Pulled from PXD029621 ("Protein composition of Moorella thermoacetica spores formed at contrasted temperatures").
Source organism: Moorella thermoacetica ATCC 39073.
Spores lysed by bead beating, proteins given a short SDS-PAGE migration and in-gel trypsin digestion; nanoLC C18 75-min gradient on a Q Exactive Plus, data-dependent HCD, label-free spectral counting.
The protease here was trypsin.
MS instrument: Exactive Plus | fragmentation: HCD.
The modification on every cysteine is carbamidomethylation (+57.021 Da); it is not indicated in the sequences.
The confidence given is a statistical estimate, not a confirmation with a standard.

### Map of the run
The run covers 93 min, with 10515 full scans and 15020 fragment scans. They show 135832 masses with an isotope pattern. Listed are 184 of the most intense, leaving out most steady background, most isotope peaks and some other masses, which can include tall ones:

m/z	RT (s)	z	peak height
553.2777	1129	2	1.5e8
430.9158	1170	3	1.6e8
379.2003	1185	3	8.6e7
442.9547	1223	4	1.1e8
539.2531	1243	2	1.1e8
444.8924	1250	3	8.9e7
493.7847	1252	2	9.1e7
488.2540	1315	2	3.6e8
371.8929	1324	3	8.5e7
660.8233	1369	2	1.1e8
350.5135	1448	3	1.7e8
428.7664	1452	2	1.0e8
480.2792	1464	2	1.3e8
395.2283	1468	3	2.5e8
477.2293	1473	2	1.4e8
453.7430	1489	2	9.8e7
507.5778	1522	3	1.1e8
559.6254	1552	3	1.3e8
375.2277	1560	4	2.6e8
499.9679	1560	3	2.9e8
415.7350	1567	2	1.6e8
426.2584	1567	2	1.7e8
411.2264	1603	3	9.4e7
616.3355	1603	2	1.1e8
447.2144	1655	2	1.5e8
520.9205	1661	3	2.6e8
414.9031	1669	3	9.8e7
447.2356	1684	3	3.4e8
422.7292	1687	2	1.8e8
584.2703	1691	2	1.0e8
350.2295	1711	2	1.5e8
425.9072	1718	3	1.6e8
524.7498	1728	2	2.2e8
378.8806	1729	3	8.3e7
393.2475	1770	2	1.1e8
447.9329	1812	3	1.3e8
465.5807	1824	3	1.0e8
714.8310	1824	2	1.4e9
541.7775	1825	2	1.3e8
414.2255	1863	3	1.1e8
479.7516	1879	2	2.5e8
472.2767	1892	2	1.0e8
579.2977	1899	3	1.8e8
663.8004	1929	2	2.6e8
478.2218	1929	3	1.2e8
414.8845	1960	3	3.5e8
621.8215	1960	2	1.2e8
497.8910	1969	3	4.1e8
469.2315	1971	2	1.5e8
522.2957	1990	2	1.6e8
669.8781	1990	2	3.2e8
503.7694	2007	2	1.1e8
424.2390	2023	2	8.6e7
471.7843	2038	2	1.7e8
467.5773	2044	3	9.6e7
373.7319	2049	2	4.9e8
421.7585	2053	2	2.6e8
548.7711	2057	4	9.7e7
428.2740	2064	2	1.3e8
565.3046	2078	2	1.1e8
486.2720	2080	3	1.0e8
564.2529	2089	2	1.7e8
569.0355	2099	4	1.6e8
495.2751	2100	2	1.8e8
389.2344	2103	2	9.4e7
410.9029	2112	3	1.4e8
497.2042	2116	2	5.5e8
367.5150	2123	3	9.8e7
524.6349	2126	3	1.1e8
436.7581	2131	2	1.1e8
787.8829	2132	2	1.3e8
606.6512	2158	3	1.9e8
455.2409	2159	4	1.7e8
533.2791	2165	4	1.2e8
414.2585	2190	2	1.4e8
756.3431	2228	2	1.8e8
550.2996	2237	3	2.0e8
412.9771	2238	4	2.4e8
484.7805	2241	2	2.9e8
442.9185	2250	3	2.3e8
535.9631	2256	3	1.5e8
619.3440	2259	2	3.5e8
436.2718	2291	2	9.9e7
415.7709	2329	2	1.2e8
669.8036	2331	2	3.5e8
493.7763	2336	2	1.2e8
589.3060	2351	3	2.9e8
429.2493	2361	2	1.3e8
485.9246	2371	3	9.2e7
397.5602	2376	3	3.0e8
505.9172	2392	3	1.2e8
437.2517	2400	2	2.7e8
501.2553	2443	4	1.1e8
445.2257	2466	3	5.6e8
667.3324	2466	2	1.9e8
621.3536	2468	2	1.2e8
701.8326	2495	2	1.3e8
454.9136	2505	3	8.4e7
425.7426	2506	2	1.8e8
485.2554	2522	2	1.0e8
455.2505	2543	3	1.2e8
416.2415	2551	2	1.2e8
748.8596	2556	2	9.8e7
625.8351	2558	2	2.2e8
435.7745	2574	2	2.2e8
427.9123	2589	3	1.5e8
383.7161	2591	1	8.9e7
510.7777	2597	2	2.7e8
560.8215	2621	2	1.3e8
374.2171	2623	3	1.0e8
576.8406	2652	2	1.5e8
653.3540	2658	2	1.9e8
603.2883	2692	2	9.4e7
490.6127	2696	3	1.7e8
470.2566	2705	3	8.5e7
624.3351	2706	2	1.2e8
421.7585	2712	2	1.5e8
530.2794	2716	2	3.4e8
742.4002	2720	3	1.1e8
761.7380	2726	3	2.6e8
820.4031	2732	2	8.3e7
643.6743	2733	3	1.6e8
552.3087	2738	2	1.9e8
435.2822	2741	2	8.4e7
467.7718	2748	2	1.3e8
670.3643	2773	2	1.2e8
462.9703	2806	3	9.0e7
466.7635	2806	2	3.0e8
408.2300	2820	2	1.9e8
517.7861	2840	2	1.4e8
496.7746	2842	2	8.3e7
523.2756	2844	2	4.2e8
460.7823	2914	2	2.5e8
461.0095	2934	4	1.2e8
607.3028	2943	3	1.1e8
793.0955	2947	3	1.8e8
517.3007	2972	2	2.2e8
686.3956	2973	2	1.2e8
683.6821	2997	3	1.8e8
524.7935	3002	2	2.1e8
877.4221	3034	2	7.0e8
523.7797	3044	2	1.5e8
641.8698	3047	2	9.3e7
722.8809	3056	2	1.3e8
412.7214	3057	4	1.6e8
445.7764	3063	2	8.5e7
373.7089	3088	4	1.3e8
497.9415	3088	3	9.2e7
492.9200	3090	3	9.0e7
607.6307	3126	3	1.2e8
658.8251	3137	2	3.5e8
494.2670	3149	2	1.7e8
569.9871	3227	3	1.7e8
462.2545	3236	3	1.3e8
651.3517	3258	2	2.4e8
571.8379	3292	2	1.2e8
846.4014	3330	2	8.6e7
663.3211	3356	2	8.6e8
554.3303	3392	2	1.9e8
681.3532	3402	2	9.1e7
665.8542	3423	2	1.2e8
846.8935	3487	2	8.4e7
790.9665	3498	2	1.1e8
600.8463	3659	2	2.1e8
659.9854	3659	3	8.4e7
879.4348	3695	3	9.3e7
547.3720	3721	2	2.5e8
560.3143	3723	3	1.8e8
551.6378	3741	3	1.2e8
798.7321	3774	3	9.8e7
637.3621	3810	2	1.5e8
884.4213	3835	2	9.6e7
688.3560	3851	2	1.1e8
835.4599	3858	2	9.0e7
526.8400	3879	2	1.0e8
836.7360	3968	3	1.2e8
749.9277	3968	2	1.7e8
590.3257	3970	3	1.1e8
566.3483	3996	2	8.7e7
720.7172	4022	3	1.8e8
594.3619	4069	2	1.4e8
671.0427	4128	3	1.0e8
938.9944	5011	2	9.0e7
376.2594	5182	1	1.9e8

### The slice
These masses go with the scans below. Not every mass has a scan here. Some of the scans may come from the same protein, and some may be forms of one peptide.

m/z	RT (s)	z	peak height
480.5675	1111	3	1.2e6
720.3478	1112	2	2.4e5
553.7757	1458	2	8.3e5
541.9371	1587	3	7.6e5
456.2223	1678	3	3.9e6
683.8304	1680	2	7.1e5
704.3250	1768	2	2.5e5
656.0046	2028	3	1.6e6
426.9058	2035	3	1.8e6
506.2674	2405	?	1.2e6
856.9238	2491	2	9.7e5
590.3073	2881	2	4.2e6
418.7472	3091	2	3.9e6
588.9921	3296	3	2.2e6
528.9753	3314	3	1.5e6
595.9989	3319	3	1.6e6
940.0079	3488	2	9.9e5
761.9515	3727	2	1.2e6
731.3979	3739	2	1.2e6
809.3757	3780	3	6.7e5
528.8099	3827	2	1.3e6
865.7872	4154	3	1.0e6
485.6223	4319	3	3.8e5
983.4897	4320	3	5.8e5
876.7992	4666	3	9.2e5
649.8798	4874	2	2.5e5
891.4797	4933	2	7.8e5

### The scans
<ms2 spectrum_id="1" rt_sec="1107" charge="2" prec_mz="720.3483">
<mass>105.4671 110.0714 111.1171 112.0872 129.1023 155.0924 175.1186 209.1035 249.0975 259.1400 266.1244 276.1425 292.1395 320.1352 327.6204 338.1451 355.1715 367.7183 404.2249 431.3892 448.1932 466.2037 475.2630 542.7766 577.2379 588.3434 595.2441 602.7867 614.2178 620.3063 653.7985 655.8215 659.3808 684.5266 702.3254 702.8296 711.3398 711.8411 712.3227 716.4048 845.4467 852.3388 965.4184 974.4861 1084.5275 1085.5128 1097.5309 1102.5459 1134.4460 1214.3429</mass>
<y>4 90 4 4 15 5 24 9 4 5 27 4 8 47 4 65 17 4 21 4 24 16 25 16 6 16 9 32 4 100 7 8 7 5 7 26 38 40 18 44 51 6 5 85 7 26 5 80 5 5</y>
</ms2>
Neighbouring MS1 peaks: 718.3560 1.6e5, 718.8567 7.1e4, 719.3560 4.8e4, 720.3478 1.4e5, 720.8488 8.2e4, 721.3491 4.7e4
Likeliest peptide: EAHQEEGAIAGATR
ID confidence: almost certain
Protein: Hut operon positive regulatory protein (Moth_1344, Q2RIT2)
Marked peaks: 620.3063 -> y12(2+) | 110.0714 -> immonium H | 974.4861 -> y10 | 1102.5459 -> y11 | 338.1451 -> b3 | 845.4467 -> y9 | 320.1352 -> b3-H2O | 716.4048 -> y8 | 711.8411 -> precursor-NH3(2+) | 711.3398 -> precursor-H2O(2+) | 266.1244 -> internal HQ | 1085.5128 -> y11-NH3 | 475.2630 -> y5 | 448.1932 -> b4-H2O | 175.1186 -> y1 | 404.2249 -> y4 | 466.2037 -> b4 | 588.3434 -> y6 | 542.7766 -> y11-H2O(2+) | 209.1035 -> internal AH | 595.2441 -> b5 | 655.8215 -> y13(2+) | 1084.5275 -> y11-H2O | 659.3808 -> y7 | 577.2379 -> b5-H2O | 852.3388 -> b8 | 965.4184 -> b9 | 259.1400 -> y2-NH3 | 112.0872 -> immonium R-NH3

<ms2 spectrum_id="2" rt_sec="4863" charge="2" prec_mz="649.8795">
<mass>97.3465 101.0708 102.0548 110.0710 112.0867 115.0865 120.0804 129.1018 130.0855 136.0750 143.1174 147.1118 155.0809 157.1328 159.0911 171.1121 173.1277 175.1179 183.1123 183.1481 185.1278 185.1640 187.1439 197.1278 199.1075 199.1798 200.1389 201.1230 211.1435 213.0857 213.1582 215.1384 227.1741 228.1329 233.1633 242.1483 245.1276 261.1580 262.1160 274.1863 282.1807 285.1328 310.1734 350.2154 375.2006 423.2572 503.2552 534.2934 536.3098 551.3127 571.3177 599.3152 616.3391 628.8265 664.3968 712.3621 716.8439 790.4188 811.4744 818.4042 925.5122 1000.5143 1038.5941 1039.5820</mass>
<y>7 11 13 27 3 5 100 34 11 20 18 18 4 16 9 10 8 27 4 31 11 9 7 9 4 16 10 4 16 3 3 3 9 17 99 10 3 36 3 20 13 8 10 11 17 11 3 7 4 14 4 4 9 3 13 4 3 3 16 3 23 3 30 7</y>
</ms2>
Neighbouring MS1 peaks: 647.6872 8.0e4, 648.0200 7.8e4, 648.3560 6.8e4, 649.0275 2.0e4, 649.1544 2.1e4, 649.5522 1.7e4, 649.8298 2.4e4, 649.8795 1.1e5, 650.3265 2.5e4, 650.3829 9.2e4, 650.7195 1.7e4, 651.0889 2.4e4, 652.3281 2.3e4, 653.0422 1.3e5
Likeliest peptide: FILNFIQLYK
ID confidence: almost certain
Protein: Transcriptional regulator, XRE family (Moth_1827, Q2RHG2)
Marked peaks: 120.0804 -> immonium F | 233.1633 -> a2 | 261.1580 -> b2 | 129.1018 -> y1-H2O | 1038.5941 -> y8 | 925.5122 -> y7 | 136.0750 -> immonium Y | 147.1118 -> y1 | 375.2006 -> internal LNF | 228.1329 -> internal LN | 199.1798 -> internal IL-CO | 811.4744 -> y6 | 551.3127 -> y4 | 664.3968 -> y5 | 130.0855 -> y1-NH3 | 101.0708 -> immonium Q | 423.2572 -> y3 | 200.1389 -> internal LN-CO | 242.1483 -> internal IQ | 310.1734 -> y2 | 227.1741 -> internal IL | 534.2934 -> y4-NH3 | 503.2552 -> internal NFIQ | 262.1160 -> internal NF

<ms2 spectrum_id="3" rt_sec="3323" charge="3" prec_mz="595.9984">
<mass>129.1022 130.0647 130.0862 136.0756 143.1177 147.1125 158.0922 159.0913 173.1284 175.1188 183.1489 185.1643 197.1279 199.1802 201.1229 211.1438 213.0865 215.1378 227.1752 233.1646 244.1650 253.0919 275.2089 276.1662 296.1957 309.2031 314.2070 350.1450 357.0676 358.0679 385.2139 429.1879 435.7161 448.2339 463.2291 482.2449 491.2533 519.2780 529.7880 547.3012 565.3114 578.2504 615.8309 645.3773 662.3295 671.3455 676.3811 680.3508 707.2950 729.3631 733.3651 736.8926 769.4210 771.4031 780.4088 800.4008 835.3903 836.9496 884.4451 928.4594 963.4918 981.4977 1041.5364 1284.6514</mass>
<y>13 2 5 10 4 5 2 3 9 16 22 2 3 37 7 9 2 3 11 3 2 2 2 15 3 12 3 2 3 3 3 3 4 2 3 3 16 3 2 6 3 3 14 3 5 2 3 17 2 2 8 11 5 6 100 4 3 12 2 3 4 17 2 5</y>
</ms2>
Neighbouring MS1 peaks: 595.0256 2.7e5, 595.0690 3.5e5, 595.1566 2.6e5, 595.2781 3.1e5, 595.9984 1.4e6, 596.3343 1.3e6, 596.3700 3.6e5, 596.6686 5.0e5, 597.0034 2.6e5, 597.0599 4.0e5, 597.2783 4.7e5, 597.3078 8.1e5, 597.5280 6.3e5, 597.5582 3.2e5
Likeliest peptide: IISLETALQAGRQETR
ID confidence: almost certain
Protein: Aminotransferase (Moth_1785, Q2RHK3)
Marked peaks: 780.4088 -> y14(2+) | 199.1802 -> a2 | 680.3508 -> y12(2+) | 175.1188 -> y1 | 276.1662 -> y2 | 615.8309 -> y11(2+) | 836.9496 -> y15(2+) | 227.1752 -> b2 | 736.8926 -> y13(2+) | 173.1284 -> internal IS-CO | 201.1229 -> internal IS | 771.4031 -> y14-H2O(2+) | 800.4008 -> y7-NH3 | 296.1957 -> b3-H2O | 928.4594 -> y8-NH3 | 565.3114 -> y10(2+) | 314.2070 -> b3 | 729.3631 -> y6-NH3 | 158.0922 -> y1-NH3 | 529.7880 -> y9(2+) | 1041.5364 -> y9-NH3

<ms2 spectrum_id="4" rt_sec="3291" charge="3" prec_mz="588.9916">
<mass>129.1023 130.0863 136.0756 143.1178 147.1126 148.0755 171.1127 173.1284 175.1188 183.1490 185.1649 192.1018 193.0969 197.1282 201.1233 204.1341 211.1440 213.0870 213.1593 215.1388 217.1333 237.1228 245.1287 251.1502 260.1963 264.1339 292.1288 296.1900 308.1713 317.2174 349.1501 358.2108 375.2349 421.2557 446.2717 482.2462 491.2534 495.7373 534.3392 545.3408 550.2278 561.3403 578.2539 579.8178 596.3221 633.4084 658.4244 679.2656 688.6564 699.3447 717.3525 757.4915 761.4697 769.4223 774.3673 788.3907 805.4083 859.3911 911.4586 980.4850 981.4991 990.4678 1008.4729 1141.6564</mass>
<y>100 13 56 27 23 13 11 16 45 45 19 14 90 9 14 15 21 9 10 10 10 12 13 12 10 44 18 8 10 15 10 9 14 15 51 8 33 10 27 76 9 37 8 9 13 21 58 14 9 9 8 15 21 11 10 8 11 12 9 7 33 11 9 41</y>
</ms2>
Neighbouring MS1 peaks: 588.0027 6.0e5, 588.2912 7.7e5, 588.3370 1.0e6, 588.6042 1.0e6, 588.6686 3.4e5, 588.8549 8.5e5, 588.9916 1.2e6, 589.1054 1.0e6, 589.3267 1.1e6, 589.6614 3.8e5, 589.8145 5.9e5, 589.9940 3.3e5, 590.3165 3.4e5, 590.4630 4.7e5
Likeliest peptide: ADIDPVDQPRLLERK
ID confidence: about even
Protein: Putative oxidoreductase YdhV (ydhV_1, A0A1J5NN99, Neomoorella thermoacetica), if the peptide is right
Marked peaks: 129.1023 -> y1-H2O | 545.3408 -> y4 | 658.4244 -> y5 | 147.1126 -> y1 | 130.0863 -> y1-NH3

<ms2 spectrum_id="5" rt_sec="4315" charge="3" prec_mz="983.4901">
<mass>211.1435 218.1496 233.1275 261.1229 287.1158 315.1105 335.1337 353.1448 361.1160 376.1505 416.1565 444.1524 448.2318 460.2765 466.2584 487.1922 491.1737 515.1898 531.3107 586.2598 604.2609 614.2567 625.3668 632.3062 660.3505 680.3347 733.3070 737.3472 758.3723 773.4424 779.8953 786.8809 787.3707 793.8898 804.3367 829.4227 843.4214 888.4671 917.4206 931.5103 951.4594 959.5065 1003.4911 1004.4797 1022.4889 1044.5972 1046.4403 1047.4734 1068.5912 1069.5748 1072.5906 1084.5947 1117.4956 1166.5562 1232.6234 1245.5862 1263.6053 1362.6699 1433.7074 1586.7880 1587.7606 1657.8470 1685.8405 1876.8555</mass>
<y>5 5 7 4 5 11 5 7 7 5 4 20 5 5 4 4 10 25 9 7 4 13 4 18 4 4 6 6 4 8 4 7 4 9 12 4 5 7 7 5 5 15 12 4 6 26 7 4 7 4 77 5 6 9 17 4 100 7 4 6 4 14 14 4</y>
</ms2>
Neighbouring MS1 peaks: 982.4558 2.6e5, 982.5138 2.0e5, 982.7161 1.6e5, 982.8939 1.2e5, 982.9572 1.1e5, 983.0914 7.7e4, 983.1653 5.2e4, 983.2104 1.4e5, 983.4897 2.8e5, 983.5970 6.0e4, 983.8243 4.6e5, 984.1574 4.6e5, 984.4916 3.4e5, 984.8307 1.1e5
Likeliest peptide: YQRPFGPLLPGCEAVPYDDLEALEAK
ID confidence: almost certain
Protein: Aminotransferase (Moth_1785, Q2RHK3)
Marked peaks: 1263.6053 -> y11 | 1072.5906 -> b9 | 1044.5972 -> a9 | 515.1898 -> internal PGCEA | 444.1524 -> internal PGCE | 632.3062 -> y11(2+) | 959.5065 -> b8 | 1685.8405 -> b15 | 1657.8470 -> a15 | 614.2567 -> internal PGCEAV | 1003.4911 -> y9 | 315.1105 -> internal PGC | 491.1737 -> internal PYDD | 531.3107 -> y5 | 793.8898 -> b14(2+) | 1166.5562 -> y10 | 773.4424 -> y7 | 1362.6699 -> y12 | 361.1160 -> internal CEA | 233.1275 -> internal PY-CO | 888.4671 -> y8 | 1022.4889 -> b18-NH3(2+) | 1586.7880 -> b14 | 931.5103 -> a8 | 218.1496 -> y2 | 448.2318 -> b3 | 211.1435 -> internal PL | 843.4214 -> b15(2+) | 460.2765 -> y4 | 376.1505 -> internal PYD | 1433.7074 -> y13 | 261.1229 -> internal PY | 660.3505 -> y6 | 758.3723 -> b13(2+) | 604.2609 -> internal PYDDL | 1876.8555 -> y17 | 1245.5862 -> y11-H2O | 625.3668 -> internal PFGPLL

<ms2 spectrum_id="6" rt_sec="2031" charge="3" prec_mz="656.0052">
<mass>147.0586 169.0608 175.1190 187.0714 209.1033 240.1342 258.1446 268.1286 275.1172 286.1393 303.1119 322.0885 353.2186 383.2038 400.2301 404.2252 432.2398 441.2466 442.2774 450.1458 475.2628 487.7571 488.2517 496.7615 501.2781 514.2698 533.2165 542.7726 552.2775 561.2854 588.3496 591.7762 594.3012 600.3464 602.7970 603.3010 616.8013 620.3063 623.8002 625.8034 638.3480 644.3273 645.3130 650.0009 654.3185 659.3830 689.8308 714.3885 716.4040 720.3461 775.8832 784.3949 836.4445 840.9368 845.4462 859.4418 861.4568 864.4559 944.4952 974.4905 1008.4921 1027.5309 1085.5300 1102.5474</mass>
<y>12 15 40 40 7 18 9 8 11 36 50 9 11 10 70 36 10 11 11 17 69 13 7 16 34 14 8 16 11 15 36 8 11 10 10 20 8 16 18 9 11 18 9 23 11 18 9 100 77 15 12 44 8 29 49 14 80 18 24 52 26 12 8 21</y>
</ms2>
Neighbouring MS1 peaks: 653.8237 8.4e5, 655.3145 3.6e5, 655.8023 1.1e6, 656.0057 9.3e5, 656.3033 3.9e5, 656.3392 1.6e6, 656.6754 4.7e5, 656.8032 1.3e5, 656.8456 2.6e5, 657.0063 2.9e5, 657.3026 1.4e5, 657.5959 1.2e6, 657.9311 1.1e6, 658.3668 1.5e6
Against scan 1, the neutral mass is about 526.31 Da heavier. The peaks in common include scan 1's y5, y6, y7, y8, y9, y10, y11 and y12(2+). Shifted by that mass: scan 1's b3 to 864.4559 (b8 here).
Likeliest peptide: EGVIKEAHQEEGAIAGATR
ID confidence: almost certain
Protein: Hut operon positive regulatory protein (Moth_1344, Q2RIT2)
Marked peaks: 716.4040 -> y8 | 475.2628 -> y5 | 974.4905 -> y10 | 845.4462 -> y9 | 784.3949 -> y15(2+) | 175.1190 -> y1 | 187.0714 -> b2 | 286.1393 -> b3 | 404.2252 -> y4 | 588.3496 -> y6 | 840.9368 -> y16(2+) | 650.0009 -> precursor-H2O(3+) | 1102.5474 -> y11 | 864.4559 -> b8 | 659.3830 -> y7 | 496.7615 -> b9(2+) | 620.3063 -> y12(2+) | 542.7726 -> y11-H2O(2+) | 169.0608 -> b2-H2O | 720.3461 -> y14(2+) | 561.2854 -> b10(2+) | 775.8832 -> y15-NH3(2+) | 638.3480 -> b6-H2O | 654.3185 -> b12(2+) | 552.2775 -> b10-H2O(2+) | 258.1446 -> a3 | 689.8308 -> b13(2+) | 625.8034 -> b11(2+) | 645.3130 -> b12-H2O(2+) | 268.1286 -> b3-H2O | 1085.5300 -> y11-NH3 | 616.8013 -> b11-H2O(2+) | 209.1033 -> internal AH | 488.2517 -> b9-NH3(2+)

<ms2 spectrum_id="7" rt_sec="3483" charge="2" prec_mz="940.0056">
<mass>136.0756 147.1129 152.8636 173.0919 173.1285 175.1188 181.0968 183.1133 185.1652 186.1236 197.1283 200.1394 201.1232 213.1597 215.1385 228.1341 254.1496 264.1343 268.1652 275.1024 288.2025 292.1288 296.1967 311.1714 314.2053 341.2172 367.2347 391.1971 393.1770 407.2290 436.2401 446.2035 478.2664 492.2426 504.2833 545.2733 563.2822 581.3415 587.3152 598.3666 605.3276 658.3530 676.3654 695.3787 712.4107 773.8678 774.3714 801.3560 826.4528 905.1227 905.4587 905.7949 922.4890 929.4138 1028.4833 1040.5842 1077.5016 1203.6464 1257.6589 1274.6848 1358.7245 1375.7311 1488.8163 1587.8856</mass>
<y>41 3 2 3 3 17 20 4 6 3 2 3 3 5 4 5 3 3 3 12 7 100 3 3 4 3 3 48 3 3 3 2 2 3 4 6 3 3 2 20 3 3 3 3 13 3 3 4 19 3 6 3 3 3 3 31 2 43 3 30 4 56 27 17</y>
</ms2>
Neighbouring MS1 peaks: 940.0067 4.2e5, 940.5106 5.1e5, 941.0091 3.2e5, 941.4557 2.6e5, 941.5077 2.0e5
Likeliest peptide: YQVITAYTLNNPNVIR
ID confidence: almost certain
Protein: Aminotransferase (Moth_1785, Q2RHK3)
Marked peaks: 292.1288 -> b2 | 1375.7311 -> y12 | 391.1971 -> b3 | 1203.6464 -> y10 | 136.0756 -> immonium Y | 1040.5842 -> y9 | 1274.6848 -> y11 | 1488.8163 -> y13 | 598.3666 -> y5 | 826.4528 -> y7 | 1587.8856 -> y14 | 175.1188 -> y1 | 712.4107 -> y6 | 275.1024 -> b2-NH3 | 288.2025 -> y2 | 185.1652 -> internal VI-CO | 213.1597 -> internal VI | 228.1341 -> internal QV | 504.2833 -> b4 | 314.2053 -> internal VIT | 215.1385 -> internal IT | 581.3415 -> y5-NH3 | 658.3530 -> b6-H2O | 1257.6589 -> y11-NH3 | 676.3654 -> b6 | 173.0919 -> internal TA | 311.1714 -> internal PNV | 695.3787 -> y6-NH3 | 605.3276 -> b5 | 341.2172 -> internal QVI | 492.2426 -> internal YTLN | 296.1967 -> internal VIT-H2O | 200.1394 -> internal QV-CO | 264.1343 -> a2 | 587.3152 -> b5-H2O | 197.1283 -> internal IT-H2O

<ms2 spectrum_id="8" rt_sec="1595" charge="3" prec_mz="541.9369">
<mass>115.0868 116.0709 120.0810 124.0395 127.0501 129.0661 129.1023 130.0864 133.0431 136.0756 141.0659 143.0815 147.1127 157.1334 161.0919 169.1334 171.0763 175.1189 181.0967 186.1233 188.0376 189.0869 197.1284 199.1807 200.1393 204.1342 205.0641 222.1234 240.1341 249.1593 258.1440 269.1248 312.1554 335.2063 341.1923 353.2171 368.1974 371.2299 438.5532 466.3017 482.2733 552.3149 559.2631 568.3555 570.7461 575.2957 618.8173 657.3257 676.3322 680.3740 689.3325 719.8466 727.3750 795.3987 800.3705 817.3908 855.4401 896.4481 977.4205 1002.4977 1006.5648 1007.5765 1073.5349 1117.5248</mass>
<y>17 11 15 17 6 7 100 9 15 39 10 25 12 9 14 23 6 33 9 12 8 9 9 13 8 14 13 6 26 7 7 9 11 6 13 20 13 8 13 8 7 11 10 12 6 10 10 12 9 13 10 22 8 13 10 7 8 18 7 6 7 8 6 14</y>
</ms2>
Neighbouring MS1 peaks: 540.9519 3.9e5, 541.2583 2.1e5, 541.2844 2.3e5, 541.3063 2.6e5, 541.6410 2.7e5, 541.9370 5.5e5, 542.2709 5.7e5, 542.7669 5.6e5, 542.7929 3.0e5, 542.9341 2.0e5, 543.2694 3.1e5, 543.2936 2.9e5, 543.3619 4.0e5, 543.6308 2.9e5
Likeliest peptide: EKIIYCQNSFHGK
ID confidence: almost certain
Protein: Aminotransferase (Moth_1785, Q2RHK3)
Marked peaks: 129.1023 -> y1-H2O | 136.0756 -> immonium Y | 240.1341 -> b2-H2O | 353.2171 -> b3-H2O | 133.0431 -> immonium C(cam) | 120.0810 -> immonium F | 204.1342 -> y2 | 341.1923 -> y3 | 186.1233 -> y2-H2O | 147.1127 -> y1 | 575.2957 -> y5 | 689.3325 -> y6 | 800.3705 -> y7-NH3 | 130.0864 -> y1-NH3 | 371.2299 -> b3 | 466.3017 -> b4-H2O | 977.4205 -> y8 | 258.1440 -> b2 | 817.3908 -> y7 | 570.7461 -> y9(2+)

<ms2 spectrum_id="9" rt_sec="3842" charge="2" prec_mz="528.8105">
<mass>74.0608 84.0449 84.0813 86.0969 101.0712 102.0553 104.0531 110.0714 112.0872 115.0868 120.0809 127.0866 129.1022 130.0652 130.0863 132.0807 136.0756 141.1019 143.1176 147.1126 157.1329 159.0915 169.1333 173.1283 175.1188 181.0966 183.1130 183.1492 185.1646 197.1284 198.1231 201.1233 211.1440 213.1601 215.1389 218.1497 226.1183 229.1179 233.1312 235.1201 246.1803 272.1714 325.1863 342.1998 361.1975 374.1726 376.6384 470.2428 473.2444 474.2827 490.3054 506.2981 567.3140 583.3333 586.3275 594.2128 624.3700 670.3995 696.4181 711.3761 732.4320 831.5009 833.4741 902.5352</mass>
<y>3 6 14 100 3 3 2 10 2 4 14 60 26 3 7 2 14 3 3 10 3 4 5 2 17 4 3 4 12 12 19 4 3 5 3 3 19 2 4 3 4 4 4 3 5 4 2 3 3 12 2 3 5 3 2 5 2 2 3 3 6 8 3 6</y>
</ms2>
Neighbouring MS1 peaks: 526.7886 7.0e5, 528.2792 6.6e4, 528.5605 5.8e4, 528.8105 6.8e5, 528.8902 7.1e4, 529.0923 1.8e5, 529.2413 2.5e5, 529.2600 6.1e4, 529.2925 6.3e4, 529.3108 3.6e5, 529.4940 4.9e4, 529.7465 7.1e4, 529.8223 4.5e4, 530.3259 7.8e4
Likeliest peptide: no reliable match

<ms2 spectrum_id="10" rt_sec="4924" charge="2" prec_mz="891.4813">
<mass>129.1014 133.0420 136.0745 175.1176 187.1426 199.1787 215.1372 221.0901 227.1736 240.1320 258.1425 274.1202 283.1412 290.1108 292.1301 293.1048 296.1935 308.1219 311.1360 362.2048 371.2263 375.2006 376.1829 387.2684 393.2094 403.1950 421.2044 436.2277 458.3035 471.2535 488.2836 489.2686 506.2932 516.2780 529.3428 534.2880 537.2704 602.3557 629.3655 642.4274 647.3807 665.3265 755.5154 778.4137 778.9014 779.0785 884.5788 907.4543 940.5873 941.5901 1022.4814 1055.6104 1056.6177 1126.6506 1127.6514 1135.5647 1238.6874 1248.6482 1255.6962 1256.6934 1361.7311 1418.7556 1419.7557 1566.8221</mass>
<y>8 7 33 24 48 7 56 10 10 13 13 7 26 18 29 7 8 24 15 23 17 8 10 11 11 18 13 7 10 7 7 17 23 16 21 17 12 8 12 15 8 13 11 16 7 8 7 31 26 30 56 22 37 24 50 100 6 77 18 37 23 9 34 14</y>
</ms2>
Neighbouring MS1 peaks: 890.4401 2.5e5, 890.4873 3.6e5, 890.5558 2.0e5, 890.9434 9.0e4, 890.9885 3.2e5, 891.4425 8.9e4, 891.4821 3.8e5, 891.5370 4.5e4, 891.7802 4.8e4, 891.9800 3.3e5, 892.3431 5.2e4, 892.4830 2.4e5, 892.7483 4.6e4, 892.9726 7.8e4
Likeliest peptide: YGSLLIIDEIQTGFGR
ID confidence: about even
Not ruled out: YGSLLILDEIQTGFGR (about even)
These differ only by I and L, which have the same mass.
Protein: Aminotransferase (Moth_1785, Q2RHK3)
Marked peaks (best match): 1135.5647 -> y10 | 1248.6482 -> y11 | 1022.4814 -> y9 | 136.0745 -> immonium Y | 907.4543 -> y8 | 308.1219 -> b3 | 175.1176 -> y1 | 1361.7311 -> y12 | 506.2932 -> a5 | 403.1950 -> b4-H2O | 290.1108 -> b3-H2O | 371.2263 -> internal GSLL | 534.2880 -> b5 | 778.4137 -> y7 | 516.2780 -> b5-H2O | 258.1425 -> internal GSL | 421.2044 -> b4 | 665.3265 -> y6 | 240.1320 -> internal GSL-H2O | 537.2704 -> y5 | 629.3655 -> b6-H2O | 393.2094 -> a4 | 227.1736 -> internal LL | 221.0901 -> b2 | 436.2277 -> y4 | 199.1787 -> internal LL-CO

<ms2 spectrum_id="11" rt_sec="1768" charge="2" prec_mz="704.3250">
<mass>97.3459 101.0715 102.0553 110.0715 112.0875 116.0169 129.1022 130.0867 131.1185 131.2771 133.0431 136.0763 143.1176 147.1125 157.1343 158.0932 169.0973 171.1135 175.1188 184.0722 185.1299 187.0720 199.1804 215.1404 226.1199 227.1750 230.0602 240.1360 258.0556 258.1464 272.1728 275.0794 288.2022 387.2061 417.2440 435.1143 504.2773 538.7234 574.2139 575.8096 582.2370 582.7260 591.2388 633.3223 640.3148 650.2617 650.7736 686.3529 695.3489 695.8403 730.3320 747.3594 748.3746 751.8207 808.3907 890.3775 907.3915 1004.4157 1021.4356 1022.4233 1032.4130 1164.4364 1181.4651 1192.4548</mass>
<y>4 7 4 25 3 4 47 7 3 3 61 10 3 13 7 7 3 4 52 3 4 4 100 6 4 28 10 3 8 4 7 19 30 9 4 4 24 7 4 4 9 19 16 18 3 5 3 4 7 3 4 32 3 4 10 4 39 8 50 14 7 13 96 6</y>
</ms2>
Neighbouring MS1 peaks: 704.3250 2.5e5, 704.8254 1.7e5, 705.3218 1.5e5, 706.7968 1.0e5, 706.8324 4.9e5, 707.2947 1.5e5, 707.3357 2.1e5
Likeliest peptide: LICNCNESELR
ID confidence: highly likely
Protein: Transcriptional regulator, XRE family (Moth_1827, Q2RHG2)
Marked peaks: 199.1804 -> a2 | 1181.4651 -> y9 | 133.0431 -> immonium C(cam) | 175.1188 -> y1 | 1021.4356 -> y8 | 907.3915 -> y7 | 747.3594 -> y6 | 288.2022 -> y2 | 227.1750 -> b2 | 504.2773 -> y4 | 582.7260 -> y9-NH3(2+) | 275.0794 -> internal CN | 633.3223 -> y5 | 591.2388 -> y9(2+) | 1164.4364 -> y9-NH3 | 387.2061 -> b3 | 582.2370 -> y9-H2O(2+) | 1004.4157 -> y8-NH3 | 158.0932 -> y1-NH3 | 730.3320 -> y6-NH3 | 417.2440 -> y3 | 435.1143 -> internal CNC | 102.0553 -> immonium E | 112.0875 -> immonium R-NH3

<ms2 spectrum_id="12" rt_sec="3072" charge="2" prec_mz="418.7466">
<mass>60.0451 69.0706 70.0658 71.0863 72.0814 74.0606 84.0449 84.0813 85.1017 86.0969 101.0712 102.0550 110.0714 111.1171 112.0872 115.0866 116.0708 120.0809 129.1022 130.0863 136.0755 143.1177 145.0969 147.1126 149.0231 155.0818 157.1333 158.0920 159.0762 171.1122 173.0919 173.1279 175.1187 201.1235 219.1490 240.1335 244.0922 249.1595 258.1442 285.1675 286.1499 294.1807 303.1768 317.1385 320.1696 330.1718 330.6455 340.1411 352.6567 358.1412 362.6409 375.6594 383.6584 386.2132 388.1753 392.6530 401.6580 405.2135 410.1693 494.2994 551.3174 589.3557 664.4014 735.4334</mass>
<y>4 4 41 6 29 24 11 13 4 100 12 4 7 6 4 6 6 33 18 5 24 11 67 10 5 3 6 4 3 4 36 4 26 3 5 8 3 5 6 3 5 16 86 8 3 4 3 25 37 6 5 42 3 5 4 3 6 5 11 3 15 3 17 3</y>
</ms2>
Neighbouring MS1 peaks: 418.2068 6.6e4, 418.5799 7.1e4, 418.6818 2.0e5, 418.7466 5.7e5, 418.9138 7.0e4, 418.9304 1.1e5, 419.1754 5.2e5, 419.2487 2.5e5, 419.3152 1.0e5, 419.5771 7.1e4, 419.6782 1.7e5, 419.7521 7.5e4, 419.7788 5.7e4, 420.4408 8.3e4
Likeliest peptide: TALGSLFK
ID confidence: almost certain
Protein: Aminotransferase (Moth_1785, Q2RHK3)
Marked peaks: 86.0969 -> immonium L/I | 145.0969 -> a2 | 173.0919 -> b2 | 120.0809 -> immonium F | 74.0606 -> a1 | 129.1022 -> y1-H2O | 664.4014 -> y6 | 294.1807 -> y2 | 551.3174 -> y5 | 84.0813 -> immonium K-NH3 | 147.1126 -> y1 | 240.1335 -> internal LGS-H2O | 258.1442 -> internal LGS | 405.2135 -> internal GSLF | 130.0863 -> y1-NH3 | 60.0451 -> immonium S | 735.4334 -> y7 | 494.2994 -> y4 | 155.0818 -> b2-H2O

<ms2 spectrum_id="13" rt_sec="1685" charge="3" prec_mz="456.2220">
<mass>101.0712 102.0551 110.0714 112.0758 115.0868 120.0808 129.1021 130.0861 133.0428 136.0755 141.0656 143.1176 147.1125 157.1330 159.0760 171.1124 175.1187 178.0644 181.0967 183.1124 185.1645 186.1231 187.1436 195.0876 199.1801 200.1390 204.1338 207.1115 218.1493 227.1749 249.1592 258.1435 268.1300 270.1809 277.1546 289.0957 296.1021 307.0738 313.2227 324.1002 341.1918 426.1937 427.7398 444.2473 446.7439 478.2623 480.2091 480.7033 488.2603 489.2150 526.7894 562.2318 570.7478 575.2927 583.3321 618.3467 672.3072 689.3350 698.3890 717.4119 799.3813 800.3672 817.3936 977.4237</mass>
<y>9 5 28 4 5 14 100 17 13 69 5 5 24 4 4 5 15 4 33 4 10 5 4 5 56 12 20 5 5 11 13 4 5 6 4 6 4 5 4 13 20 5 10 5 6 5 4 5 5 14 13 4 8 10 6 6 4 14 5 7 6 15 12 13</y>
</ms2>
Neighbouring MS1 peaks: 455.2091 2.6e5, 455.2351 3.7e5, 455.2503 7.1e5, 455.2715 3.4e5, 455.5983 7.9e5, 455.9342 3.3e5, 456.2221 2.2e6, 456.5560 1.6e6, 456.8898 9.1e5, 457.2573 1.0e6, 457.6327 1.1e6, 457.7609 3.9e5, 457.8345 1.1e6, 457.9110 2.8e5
Against scan 8, this peptide measures about 257.14 Da lighter. The peaks in common include that scan's y1, y2, y3, y5, y6, y7, y8 and y9(2+).
Likeliest peptide: IIYCQNSFHGK
ID confidence: almost certain
Protein: Aminotransferase (Moth_1785, Q2RHK3)
Marked peaks: 129.1021 -> y1-H2O | 136.0755 -> immonium Y | 199.1801 -> a2 | 110.0714 -> immonium H | 147.1125 -> y1 | 341.1918 -> y3 | 204.1338 -> y2 | 130.0861 -> y1-NH3 | 800.3672 -> y7-NH3 | 489.2150 -> y8(2+) | 689.3350 -> y6 | 120.0808 -> immonium F | 977.4237 -> y8 | 324.1002 -> internal YC | 249.1592 -> internal IY-CO | 133.0428 -> immonium C(cam) | 817.3936 -> y7 | 227.1749 -> b2 | 575.2927 -> y5 | 101.0712 -> immonium Q | 570.7478 -> y9(2+) | 799.3813 -> y7-H2O | 289.0957 -> internal CQ | 480.7033 -> y8-NH3(2+) | 186.1231 -> y2-H2O | 195.0876 -> internal HG | 488.2603 -> y4 | 672.3072 -> y6-NH3 | 277.1546 -> internal IY | 480.2091 -> y8-H2O(2+) | 562.2318 -> y9-NH3(2+)

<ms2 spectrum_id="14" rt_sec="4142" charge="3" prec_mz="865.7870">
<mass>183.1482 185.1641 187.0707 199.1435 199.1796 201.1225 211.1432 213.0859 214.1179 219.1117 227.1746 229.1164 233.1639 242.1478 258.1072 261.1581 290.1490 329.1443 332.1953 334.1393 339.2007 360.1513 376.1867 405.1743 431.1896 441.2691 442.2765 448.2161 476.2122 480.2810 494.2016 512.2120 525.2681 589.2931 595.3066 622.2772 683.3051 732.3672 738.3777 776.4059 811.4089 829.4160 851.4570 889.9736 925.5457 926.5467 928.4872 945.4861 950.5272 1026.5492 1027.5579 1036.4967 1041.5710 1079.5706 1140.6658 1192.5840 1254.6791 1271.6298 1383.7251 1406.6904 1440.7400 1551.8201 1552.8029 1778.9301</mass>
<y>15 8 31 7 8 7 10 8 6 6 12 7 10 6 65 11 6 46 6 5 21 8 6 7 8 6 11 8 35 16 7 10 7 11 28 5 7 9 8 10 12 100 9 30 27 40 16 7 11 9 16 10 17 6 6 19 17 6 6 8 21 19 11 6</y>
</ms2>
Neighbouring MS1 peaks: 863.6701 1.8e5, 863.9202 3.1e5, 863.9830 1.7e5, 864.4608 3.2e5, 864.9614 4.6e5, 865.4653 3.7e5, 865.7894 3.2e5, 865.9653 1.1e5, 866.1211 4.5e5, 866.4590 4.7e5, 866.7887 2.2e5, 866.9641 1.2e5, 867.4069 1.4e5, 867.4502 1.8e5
Likeliest peptide: DAAAFIVEPIQGEGGVIVPHDGYLK
ID confidence: almost certain
Protein: Aminotransferase (Moth_1785, Q2RHK3)
Marked peaks: 829.4160 -> y7 | 258.1072 -> b3 | 329.1443 -> b4 | 476.2122 -> b5 | 187.0707 -> b2 | 889.9736 -> y17(2+) | 595.3066 -> y5 | 1440.7400 -> y14 | 339.2007 -> internal PIQ | 1254.6791 -> y12 | 1041.5710 -> y9 | 480.2810 -> y4 | 928.4872 -> y8 | 183.1482 -> internal PI-CO | 811.4089 -> y7-H2O | 261.1581 -> internal FI | 589.2931 -> b6 | 211.1432 -> internal PI | 233.1639 -> internal FI-CO | 732.3672 -> y6 | 448.2161 -> a5 | 525.2681 -> internal PIQGE | 945.4861 -> y18-H2O(2+) | 229.1164 -> internal VE | 201.1225 -> internal VE-CO | 1778.9301 -> y17 | 290.1490 -> internal AAF | 219.1117 -> internal AF | 242.1478 -> internal IQ | 1383.7251 -> y13 | 332.1953 -> internal AFI | 214.1179 -> internal AAA

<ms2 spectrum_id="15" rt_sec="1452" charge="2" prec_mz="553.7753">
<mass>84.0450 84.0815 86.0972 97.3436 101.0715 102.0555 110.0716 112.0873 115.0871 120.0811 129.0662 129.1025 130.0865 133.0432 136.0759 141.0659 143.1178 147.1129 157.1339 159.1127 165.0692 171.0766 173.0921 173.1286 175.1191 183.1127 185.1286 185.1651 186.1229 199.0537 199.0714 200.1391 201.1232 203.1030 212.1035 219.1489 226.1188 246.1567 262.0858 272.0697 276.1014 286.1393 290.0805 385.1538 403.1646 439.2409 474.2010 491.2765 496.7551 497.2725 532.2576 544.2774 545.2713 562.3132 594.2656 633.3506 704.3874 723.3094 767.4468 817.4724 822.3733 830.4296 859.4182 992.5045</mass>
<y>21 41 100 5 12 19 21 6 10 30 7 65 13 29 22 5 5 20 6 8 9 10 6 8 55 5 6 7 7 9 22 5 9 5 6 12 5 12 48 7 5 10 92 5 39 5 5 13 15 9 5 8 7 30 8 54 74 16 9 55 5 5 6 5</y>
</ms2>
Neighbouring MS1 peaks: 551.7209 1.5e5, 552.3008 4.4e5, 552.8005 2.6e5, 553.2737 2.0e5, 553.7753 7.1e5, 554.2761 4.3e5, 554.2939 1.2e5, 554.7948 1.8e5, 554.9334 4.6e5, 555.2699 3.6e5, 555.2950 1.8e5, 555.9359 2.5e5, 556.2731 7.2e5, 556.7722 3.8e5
Likeliest peptide: none found

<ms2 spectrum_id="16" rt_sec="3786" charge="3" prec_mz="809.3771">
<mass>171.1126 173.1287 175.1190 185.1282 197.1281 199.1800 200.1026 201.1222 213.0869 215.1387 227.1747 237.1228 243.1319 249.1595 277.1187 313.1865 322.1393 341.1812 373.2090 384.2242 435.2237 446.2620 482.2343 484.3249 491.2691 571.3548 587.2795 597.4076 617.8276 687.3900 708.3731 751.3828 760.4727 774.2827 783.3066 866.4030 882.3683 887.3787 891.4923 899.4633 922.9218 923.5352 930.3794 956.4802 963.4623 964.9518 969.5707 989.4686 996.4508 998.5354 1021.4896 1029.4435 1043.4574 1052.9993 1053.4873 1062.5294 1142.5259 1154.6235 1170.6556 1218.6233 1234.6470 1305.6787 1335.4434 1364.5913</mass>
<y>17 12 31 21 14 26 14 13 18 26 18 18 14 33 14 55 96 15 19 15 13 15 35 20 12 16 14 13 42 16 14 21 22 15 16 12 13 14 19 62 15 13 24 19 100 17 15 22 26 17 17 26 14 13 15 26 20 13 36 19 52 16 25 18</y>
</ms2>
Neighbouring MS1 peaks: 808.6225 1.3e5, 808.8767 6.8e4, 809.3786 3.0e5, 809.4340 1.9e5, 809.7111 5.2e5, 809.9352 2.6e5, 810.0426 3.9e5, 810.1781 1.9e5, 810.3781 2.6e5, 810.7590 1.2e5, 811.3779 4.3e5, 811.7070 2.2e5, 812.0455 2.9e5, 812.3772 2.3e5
Likeliest peptide: TGYLFACEHEGVVPDIM(ox)CLAK
ID confidence: highly likely
Protein: Aminotransferase (Moth_1785, Q2RHK3)
Marked peaks: 963.4623 -> y8 | 322.1393 -> b3 | 899.4633 -> y8-CH4SO | 482.2343 -> y8(2+) | 996.4508 -> y17(2+) | 1062.5294 -> y9 | 751.3828 -> y6 | 1218.6233 -> y11 | 1364.5913 -> b12 | 998.5354 -> y9-CH4SO | 922.9218 -> y16(2+) | 201.1222 -> y2-NH3 | 1154.6235 -> y11-CH4SO | 435.2237 -> b4 | 1052.9993 -> y18(2+) | 866.4030 -> y7 | 491.2691 -> y4
Probably mixed in: AIQAPM(ox)VFQAVGELK/2 at m/z 809.44, with 185.1282 -> b2 | 313.1865 -> b3 | 384.2242 -> b4 | 446.2620 -> y4 | 891.4923 -> y8 | 1234.6470 -> y11 | 1305.6787 -> y12

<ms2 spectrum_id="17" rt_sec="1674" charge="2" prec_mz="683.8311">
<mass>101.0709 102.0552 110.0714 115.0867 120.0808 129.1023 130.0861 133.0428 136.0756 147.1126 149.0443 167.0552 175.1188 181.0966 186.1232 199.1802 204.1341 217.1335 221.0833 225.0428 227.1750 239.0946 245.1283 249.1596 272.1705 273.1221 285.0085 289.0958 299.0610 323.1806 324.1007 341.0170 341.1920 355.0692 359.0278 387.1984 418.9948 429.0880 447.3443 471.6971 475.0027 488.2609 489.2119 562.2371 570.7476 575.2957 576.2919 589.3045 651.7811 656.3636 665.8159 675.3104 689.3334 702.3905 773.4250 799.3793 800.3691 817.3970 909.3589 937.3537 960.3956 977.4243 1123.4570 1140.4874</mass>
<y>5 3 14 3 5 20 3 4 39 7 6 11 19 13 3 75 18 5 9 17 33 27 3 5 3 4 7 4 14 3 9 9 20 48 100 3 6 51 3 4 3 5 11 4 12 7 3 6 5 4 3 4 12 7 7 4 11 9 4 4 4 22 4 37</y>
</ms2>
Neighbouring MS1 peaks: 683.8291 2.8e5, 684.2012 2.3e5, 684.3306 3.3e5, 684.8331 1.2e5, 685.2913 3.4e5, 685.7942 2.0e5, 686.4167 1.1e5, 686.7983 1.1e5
Same neutral mass as scan 13, at another charge and at about the same time. Recurring here: scan 13's y3, y4, y5, y6, y7, y8, y8(2+) and y9(2+).
Likeliest peptide: IIYCQNSFHGK
ID confidence: almost certain
Protein: Aminotransferase (Moth_1785, Q2RHK3)
Marked peaks: 199.1802 -> a2 | 136.0756 -> immonium Y | 1140.4874 -> y9 | 227.1750 -> b2 | 977.4243 -> y8 | 341.1920 -> y3 | 129.1023 -> y1-H2O | 204.1341 -> y2 | 110.0714 -> immonium H | 689.3334 -> y6 | 570.7476 -> y9(2+) | 800.3691 -> y7-NH3 | 489.2119 -> y8(2+) | 324.1007 -> internal YC | 817.3970 -> y7 | 575.2957 -> y5 | 147.1126 -> y1 | 488.2609 -> y4 | 120.0808 -> immonium F | 101.0709 -> immonium Q | 133.0428 -> immonium C(cam) | 289.0958 -> internal CQ | 960.3956 -> y8-NH3 | 1123.4570 -> y9-NH3 | 562.2371 -> y9-NH3(2+) | 799.3793 -> y7-H2O | 186.1232 -> y2-H2O | 130.0861 -> y1-NH3 | 323.1806 -> y3-H2O

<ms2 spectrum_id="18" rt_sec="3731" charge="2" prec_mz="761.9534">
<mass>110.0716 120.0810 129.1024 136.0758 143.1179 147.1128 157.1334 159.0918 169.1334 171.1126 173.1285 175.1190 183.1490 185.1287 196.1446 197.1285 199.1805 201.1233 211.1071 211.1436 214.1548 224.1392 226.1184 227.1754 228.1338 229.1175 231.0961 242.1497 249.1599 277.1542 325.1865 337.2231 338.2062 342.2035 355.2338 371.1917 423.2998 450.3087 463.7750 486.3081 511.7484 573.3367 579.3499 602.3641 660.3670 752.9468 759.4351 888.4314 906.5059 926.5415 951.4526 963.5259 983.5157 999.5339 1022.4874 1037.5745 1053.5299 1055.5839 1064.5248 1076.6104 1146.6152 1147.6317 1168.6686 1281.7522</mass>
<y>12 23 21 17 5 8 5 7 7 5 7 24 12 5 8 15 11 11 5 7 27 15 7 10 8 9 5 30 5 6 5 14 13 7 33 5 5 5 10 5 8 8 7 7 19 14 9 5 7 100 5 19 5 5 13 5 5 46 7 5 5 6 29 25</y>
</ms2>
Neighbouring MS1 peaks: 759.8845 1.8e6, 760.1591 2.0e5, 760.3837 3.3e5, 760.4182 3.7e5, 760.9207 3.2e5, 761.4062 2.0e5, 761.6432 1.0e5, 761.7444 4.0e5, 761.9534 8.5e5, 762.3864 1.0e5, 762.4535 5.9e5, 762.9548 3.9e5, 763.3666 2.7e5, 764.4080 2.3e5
Likeliest peptide: QLLIEPQVQSVLR
ID confidence: almost certain
Protein: Transcriptional regulator, XRE family (Moth_1827, Q2RHG2)
Marked peaks: 926.5415 -> y8 | 1055.5839 -> y9 | 355.2338 -> b3 | 242.1497 -> b2 | 1168.6686 -> y10 | 214.1548 -> a2 | 1281.7522 -> y11 | 175.1190 -> y1 | 224.1392 -> b2-H2O | 752.9468 -> precursor-H2O(2+) | 337.2231 -> b3-H2O | 338.2062 -> b3-NH3 | 199.1805 -> internal LL-CO | 463.7750 -> y8(2+) | 227.1754 -> internal LL | 228.1338 -> internal QV | 579.3499 -> b5-H2O | 226.1184 -> internal PQ | 602.3641 -> y5 | 450.3087 -> b4-H2O | 325.1865 -> internal PQV | 1037.5745 -> y9-H2O

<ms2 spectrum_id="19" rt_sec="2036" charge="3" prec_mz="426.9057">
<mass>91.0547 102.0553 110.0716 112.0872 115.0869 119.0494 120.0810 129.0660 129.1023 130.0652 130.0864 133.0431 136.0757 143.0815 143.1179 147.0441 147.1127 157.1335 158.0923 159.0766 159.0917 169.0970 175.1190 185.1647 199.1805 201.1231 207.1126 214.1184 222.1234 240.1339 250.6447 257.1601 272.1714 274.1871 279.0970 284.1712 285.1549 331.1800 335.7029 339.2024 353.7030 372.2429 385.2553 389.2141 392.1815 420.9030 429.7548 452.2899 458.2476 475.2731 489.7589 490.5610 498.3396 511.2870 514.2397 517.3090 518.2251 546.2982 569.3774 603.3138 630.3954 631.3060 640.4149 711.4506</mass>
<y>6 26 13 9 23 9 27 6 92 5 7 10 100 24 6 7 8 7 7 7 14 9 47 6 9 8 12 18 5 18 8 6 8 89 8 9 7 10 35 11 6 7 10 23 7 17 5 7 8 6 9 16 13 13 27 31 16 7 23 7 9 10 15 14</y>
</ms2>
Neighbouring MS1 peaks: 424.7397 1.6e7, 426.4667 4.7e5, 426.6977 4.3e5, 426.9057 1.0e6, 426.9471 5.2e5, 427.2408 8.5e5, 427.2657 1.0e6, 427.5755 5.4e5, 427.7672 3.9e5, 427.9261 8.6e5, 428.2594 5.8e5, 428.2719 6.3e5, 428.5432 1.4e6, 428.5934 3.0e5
Likeliest peptide: EKYDLIKDVR
ID confidence: almost certain
Protein: Aminotransferase (Moth_1785, Q2RHK3)
Marked peaks: 136.0757 -> immonium Y | 274.1871 -> y2 | 175.1190 -> y1 | 517.3090 -> y4 | 102.0553 -> a1 | 389.2141 -> y3 | 240.1339 -> b2-H2O | 420.9030 -> precursor-H2O(3+) | 518.2251 -> b4-H2O | 511.2870 -> y8(2+) | 631.3060 -> b5-H2O | 630.3954 -> y5 | 112.0872 -> immonium R-NH3 | 250.6447 -> y4-NH3(2+) | 279.0970 -> internal YD | 372.2429 -> y6(2+) | 158.0923 -> y1-NH3 | 392.1815 -> internal YDL | 257.1601 -> y2-NH3 | 429.7548 -> y7(2+)

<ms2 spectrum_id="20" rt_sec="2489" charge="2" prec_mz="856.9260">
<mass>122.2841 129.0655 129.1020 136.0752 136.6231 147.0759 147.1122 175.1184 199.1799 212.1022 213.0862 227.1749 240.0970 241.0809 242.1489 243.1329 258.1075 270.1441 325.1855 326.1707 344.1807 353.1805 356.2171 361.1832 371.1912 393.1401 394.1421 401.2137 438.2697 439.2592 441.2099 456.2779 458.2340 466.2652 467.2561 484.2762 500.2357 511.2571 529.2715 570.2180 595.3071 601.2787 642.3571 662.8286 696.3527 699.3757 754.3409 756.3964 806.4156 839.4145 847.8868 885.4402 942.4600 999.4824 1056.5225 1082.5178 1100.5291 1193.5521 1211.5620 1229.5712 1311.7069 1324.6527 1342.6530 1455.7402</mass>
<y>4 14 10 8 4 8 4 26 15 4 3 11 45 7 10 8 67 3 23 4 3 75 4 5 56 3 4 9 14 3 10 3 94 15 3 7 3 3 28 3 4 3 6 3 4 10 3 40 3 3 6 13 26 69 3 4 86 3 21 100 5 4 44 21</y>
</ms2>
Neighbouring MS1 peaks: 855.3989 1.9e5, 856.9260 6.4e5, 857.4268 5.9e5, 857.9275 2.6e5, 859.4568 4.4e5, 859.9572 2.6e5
Likeliest peptide: EQLIETGGEGGLAPGER
ID confidence: almost certain
Protein: Transcriptional regulator, XRE family (Moth_1827, Q2RHG2)
Marked peaks: 1229.5712 -> y13 | 458.2340 -> y4 | 1100.5291 -> y12 | 353.1805 -> b3-H2O | 999.4824 -> y11 | 258.1075 -> b2 | 371.1912 -> b3 | 240.0970 -> b2-H2O | 1342.6530 -> y14 | 756.3964 -> y8 | 529.2715 -> y5 | 942.4600 -> y10 | 175.1184 -> y1 | 1455.7402 -> y15 | 1211.5620 -> y13-H2O | 466.2652 -> b4-H2O | 199.1799 -> internal LI-CO | 885.4402 -> y9 | 227.1749 -> internal LI | 699.3757 -> y7 | 441.2099 -> y4-NH3 | 242.1489 -> internal QL | 243.1329 -> internal IE | 484.2762 -> b4 | 241.0809 -> b2-NH3 | 642.3571 -> y6 | 361.1832 -> y3 | 696.3527 -> b6-H2O | 595.3071 -> b5-H2O | 1082.5178 -> y12-H2O | 326.1707 -> internal IET-H2O | 1324.6527 -> y14-H2O | 356.2171 -> internal LIE | 344.1807 -> internal IET | 511.2571 -> y5-H2O | 456.2779 -> a4 | 662.8286 -> y14-H2O(2+)

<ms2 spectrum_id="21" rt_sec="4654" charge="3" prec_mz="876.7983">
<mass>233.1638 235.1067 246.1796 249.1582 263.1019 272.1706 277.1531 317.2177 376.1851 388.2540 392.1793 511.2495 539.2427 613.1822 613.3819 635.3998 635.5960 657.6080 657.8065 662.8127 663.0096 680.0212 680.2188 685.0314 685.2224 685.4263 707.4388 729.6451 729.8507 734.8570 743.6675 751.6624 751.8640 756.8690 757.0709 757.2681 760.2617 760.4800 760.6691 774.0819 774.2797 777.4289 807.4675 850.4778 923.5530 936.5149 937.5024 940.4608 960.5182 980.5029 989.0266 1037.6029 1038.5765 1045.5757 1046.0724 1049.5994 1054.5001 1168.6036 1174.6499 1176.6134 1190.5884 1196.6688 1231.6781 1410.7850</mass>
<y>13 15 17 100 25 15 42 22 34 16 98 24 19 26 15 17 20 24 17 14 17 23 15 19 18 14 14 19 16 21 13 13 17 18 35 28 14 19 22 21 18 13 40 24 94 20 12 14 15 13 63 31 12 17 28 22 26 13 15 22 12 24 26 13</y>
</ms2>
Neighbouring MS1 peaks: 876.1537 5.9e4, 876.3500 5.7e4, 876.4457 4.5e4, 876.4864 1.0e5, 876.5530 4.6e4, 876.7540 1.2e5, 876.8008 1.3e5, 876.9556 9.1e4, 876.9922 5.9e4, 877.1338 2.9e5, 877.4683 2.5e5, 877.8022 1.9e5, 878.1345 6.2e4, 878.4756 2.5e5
Likeliest peptide: YLDFLGGYGALNLGHNPPEVLAAVK
ID confidence: almost certain
Protein: Aminotransferase (Moth_1785, Q2RHK3)
Marked peaks: 249.1582 -> a2 | 392.1793 -> b3 | 923.5530 -> y9 | 989.0266 -> y20(2+) | 277.1531 -> b2 | 376.1851 -> internal LDF | 1037.6029 -> y10 | 1046.0724 -> y21(2+) isotope | 1231.6781 -> y12 | 263.1019 -> internal DF | 511.2495 -> a4 | 850.4778 -> y17(2+) | 317.2177 -> y3 | 1176.6134 -> y23(2+) | 539.2427 -> b4 | 1045.5757 -> y21(2+) | 246.1796 -> y2 | 388.2540 -> y4 | 235.1067 -> internal DF-CO | 960.5182 -> y19(2+) | 1174.6499 -> y11 | 777.4289 -> y15-H2O(2+) | 980.5029 -> y20-NH3(2+)

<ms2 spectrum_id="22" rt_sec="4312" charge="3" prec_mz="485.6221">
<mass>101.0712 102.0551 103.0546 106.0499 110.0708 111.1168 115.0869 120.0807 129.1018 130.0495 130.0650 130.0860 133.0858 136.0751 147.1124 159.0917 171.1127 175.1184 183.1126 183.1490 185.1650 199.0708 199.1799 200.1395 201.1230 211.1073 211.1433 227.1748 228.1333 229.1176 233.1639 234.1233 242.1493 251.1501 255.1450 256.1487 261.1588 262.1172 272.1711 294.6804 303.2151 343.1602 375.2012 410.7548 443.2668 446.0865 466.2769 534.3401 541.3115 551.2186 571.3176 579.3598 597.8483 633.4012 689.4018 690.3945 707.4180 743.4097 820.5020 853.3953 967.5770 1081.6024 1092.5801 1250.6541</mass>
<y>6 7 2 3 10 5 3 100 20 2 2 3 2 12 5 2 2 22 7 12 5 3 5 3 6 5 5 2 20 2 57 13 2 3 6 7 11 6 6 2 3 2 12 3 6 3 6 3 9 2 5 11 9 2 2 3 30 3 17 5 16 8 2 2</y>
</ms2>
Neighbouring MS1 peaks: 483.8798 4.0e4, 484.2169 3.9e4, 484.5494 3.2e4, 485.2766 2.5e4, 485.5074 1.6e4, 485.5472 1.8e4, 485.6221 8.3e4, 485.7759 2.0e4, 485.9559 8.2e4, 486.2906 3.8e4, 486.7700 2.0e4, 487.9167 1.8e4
Against scan 2, this peptide measures about 156.10 Da heavier. Shared peaks include scan 2's b2. Shifted by that mass: scan 2's y1 to 303.2151 (y2 here), y2 to 466.2769 (y3 here), y3 to 579.3598 (y4 here), y4 to 707.4180 (y5 here), y5 to 820.5020 (y6 here).
Likeliest peptide: FILNFIQLYKR
ID confidence: almost certain
Protein: Transcriptional regulator, XRE family (Moth_1827, Q2RHG2)
Marked peaks: 120.0807 -> immonium F | 233.1639 -> a2 | 707.4180 -> y5 | 175.1184 -> y1 | 228.1333 -> internal LN | 820.5020 -> y6 | 967.5770 -> y7 | 234.1233 -> internal NF-CO | 375.2012 -> internal LNF | 136.0751 -> immonium Y | 579.3598 -> y4 | 261.1588 -> b2 | 597.8483 -> y9(2+) | 541.3115 -> y8(2+) | 1081.6024 -> y8 | 466.2769 -> y3 | 262.1172 -> internal NF | 101.0712 -> immonium Q | 199.1799 -> internal IL-CO | 410.7548 -> y6(2+) | 200.1395 -> internal LN-CO | 690.3945 -> y5-NH3 | 303.2151 -> y2 | 242.1493 -> internal IQ | 227.1748 -> internal IL

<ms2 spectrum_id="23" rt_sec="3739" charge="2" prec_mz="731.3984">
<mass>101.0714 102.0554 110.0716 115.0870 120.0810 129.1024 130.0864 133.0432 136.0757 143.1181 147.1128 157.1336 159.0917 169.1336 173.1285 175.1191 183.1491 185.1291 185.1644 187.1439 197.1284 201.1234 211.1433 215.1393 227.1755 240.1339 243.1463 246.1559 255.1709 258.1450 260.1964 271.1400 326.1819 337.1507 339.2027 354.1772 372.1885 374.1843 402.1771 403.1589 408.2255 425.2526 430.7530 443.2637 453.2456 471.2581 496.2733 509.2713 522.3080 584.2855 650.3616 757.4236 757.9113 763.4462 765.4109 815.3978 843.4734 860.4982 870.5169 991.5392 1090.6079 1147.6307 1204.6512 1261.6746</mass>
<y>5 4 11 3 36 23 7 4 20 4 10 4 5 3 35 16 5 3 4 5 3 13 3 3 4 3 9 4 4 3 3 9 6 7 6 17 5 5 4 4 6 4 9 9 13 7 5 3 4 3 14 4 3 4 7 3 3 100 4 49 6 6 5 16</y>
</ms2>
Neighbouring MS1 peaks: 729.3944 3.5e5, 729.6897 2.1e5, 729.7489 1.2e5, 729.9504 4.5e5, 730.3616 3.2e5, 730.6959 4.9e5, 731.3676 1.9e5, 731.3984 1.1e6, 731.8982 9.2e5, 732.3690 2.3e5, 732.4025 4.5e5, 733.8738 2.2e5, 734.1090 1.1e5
Likeliest peptide: SLGGGVMPIGAYIAR
ID confidence: almost certain
Protein: Aminotransferase (Moth_1785, Q2RHK3)
Marked peaks: 860.4982 -> y8 | 991.5392 -> y9 | 173.1285 -> a2 | 136.0757 -> immonium Y | 354.1772 -> b5-H2O | 1261.6746 -> y13 | 175.1191 -> y1 | 650.3616 -> y6 | 453.2456 -> b6-H2O | 201.1234 -> b2 | 443.2637 -> a6 | 430.7530 -> y8(2+) | 271.1400 -> internal GGGV | 471.2581 -> b6 | 339.2027 -> internal PIGA | 1090.6079 -> y10 | 1147.6307 -> y11 | 183.1491 -> internal PI-CO | 496.2733 -> y9(2+) | 372.1885 -> b5 | 1204.6512 -> y12 | 522.3080 -> y4 | 246.1559 -> y2 | 763.4462 -> y7 | 157.1336 -> internal IA-CO | 258.1450 -> b3 | 211.1433 -> internal PI | 185.1291 -> internal IA | 584.2855 -> b7-H2O | 843.4734 -> y8-NH3 | 240.1339 -> b3-H2O

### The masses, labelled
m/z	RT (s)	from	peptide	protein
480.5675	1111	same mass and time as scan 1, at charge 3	EAHQEEGAIAGATR	Hut operon positive regulatory protein (Q2RIT2)
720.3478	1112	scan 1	EAHQEEGAIAGATR	Hut operon positive regulatory protein (Q2RIT2)
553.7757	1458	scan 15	unlabelled	-
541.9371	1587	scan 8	EKIIYCQNSFHGK	Aminotransferase (Q2RHK3)
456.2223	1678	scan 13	IIYCQNSFHGK	Aminotransferase (Q2RHK3)
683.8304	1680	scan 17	IIYCQNSFHGK	Aminotransferase (Q2RHK3)
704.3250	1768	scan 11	LICNCNESELR	Transcriptional regulator, XRE family (Q2RHG2)
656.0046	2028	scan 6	EGVIKEAHQEEGAIAGATR	Hut operon positive regulatory protein (Q2RIT2)
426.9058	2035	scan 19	EKYDLIKDVR	Aminotransferase (Q2RHK3)
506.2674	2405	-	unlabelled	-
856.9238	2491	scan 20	EQLIETGGEGGLAPGER	Transcriptional regulator, XRE family (Q2RHG2)
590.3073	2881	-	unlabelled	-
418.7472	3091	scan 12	TALGSLFK	Aminotransferase (Q2RHK3)
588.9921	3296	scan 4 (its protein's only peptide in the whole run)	ADIDPVDQPRLLERK (uncertain)	Putative oxidoreductase YdhV (A0A1J5NN99), if the peptide is right (rests on one peptide)
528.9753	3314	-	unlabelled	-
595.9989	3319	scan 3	IISLETALQAGRQETR	Aminotransferase (Q2RHK3)
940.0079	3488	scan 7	YQVITAYTLNNPNVIR	Aminotransferase (Q2RHK3)
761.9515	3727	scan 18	QLLIEPQVQSVLR	Transcriptional regulator, XRE family (Q2RHG2)
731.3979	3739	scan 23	SLGGGVMPIGAYIAR	Aminotransferase (Q2RHK3)
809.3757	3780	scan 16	TGYLFACEHEGVVPDIM(ox)CLAK	Aminotransferase (Q2RHK3)
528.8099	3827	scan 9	unlabelled	-
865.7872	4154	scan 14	DAAAFIVEPIQGEGGVIVPHDGYLK	Aminotransferase (Q2RHK3)
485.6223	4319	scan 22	FILNFIQLYKR	Transcriptional regulator, XRE family (Q2RHG2)
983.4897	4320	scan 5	YQRPFGPLLPGCEAVPYDDLEALEAK	Aminotransferase (Q2RHK3)
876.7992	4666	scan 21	YLDFLGGYGALNLGHNPPEVLAAVK	Aminotransferase (Q2RHK3)
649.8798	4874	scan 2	FILNFIQLYK	Transcriptional regulator, XRE family (Q2RHG2)
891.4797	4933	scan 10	YGSLLIIDEIQTGFGR (I or L uncertain)	Aminotransferase (Q2RHK3)

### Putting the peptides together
- Scans 1 and 6: 2 peptides of Hut operon positive regulatory protein (Moth_1344, Q2RIT2). These scans cover residues 65-83 of its 136 residues.
- Scans 2, 11, 18, 20 and 22: 5 peptides of Transcriptional regulator, XRE family (Moth_1827, Q2RHG2). These scans cover residues 60-76 and 216-250 of its 252 residues.
- Scans 3, 5, 7, 8, 10, 12, 13, 14, 16, 17, 19, 21 and 23: 12 peptides of Aminotransferase (Moth_1785, Q2RHK3). These scans cover residues 6-21, 61-85, 144-156, 169-194, 199-223, 232-283, 346-355, 401-416 and 454-461 of its 463 residues.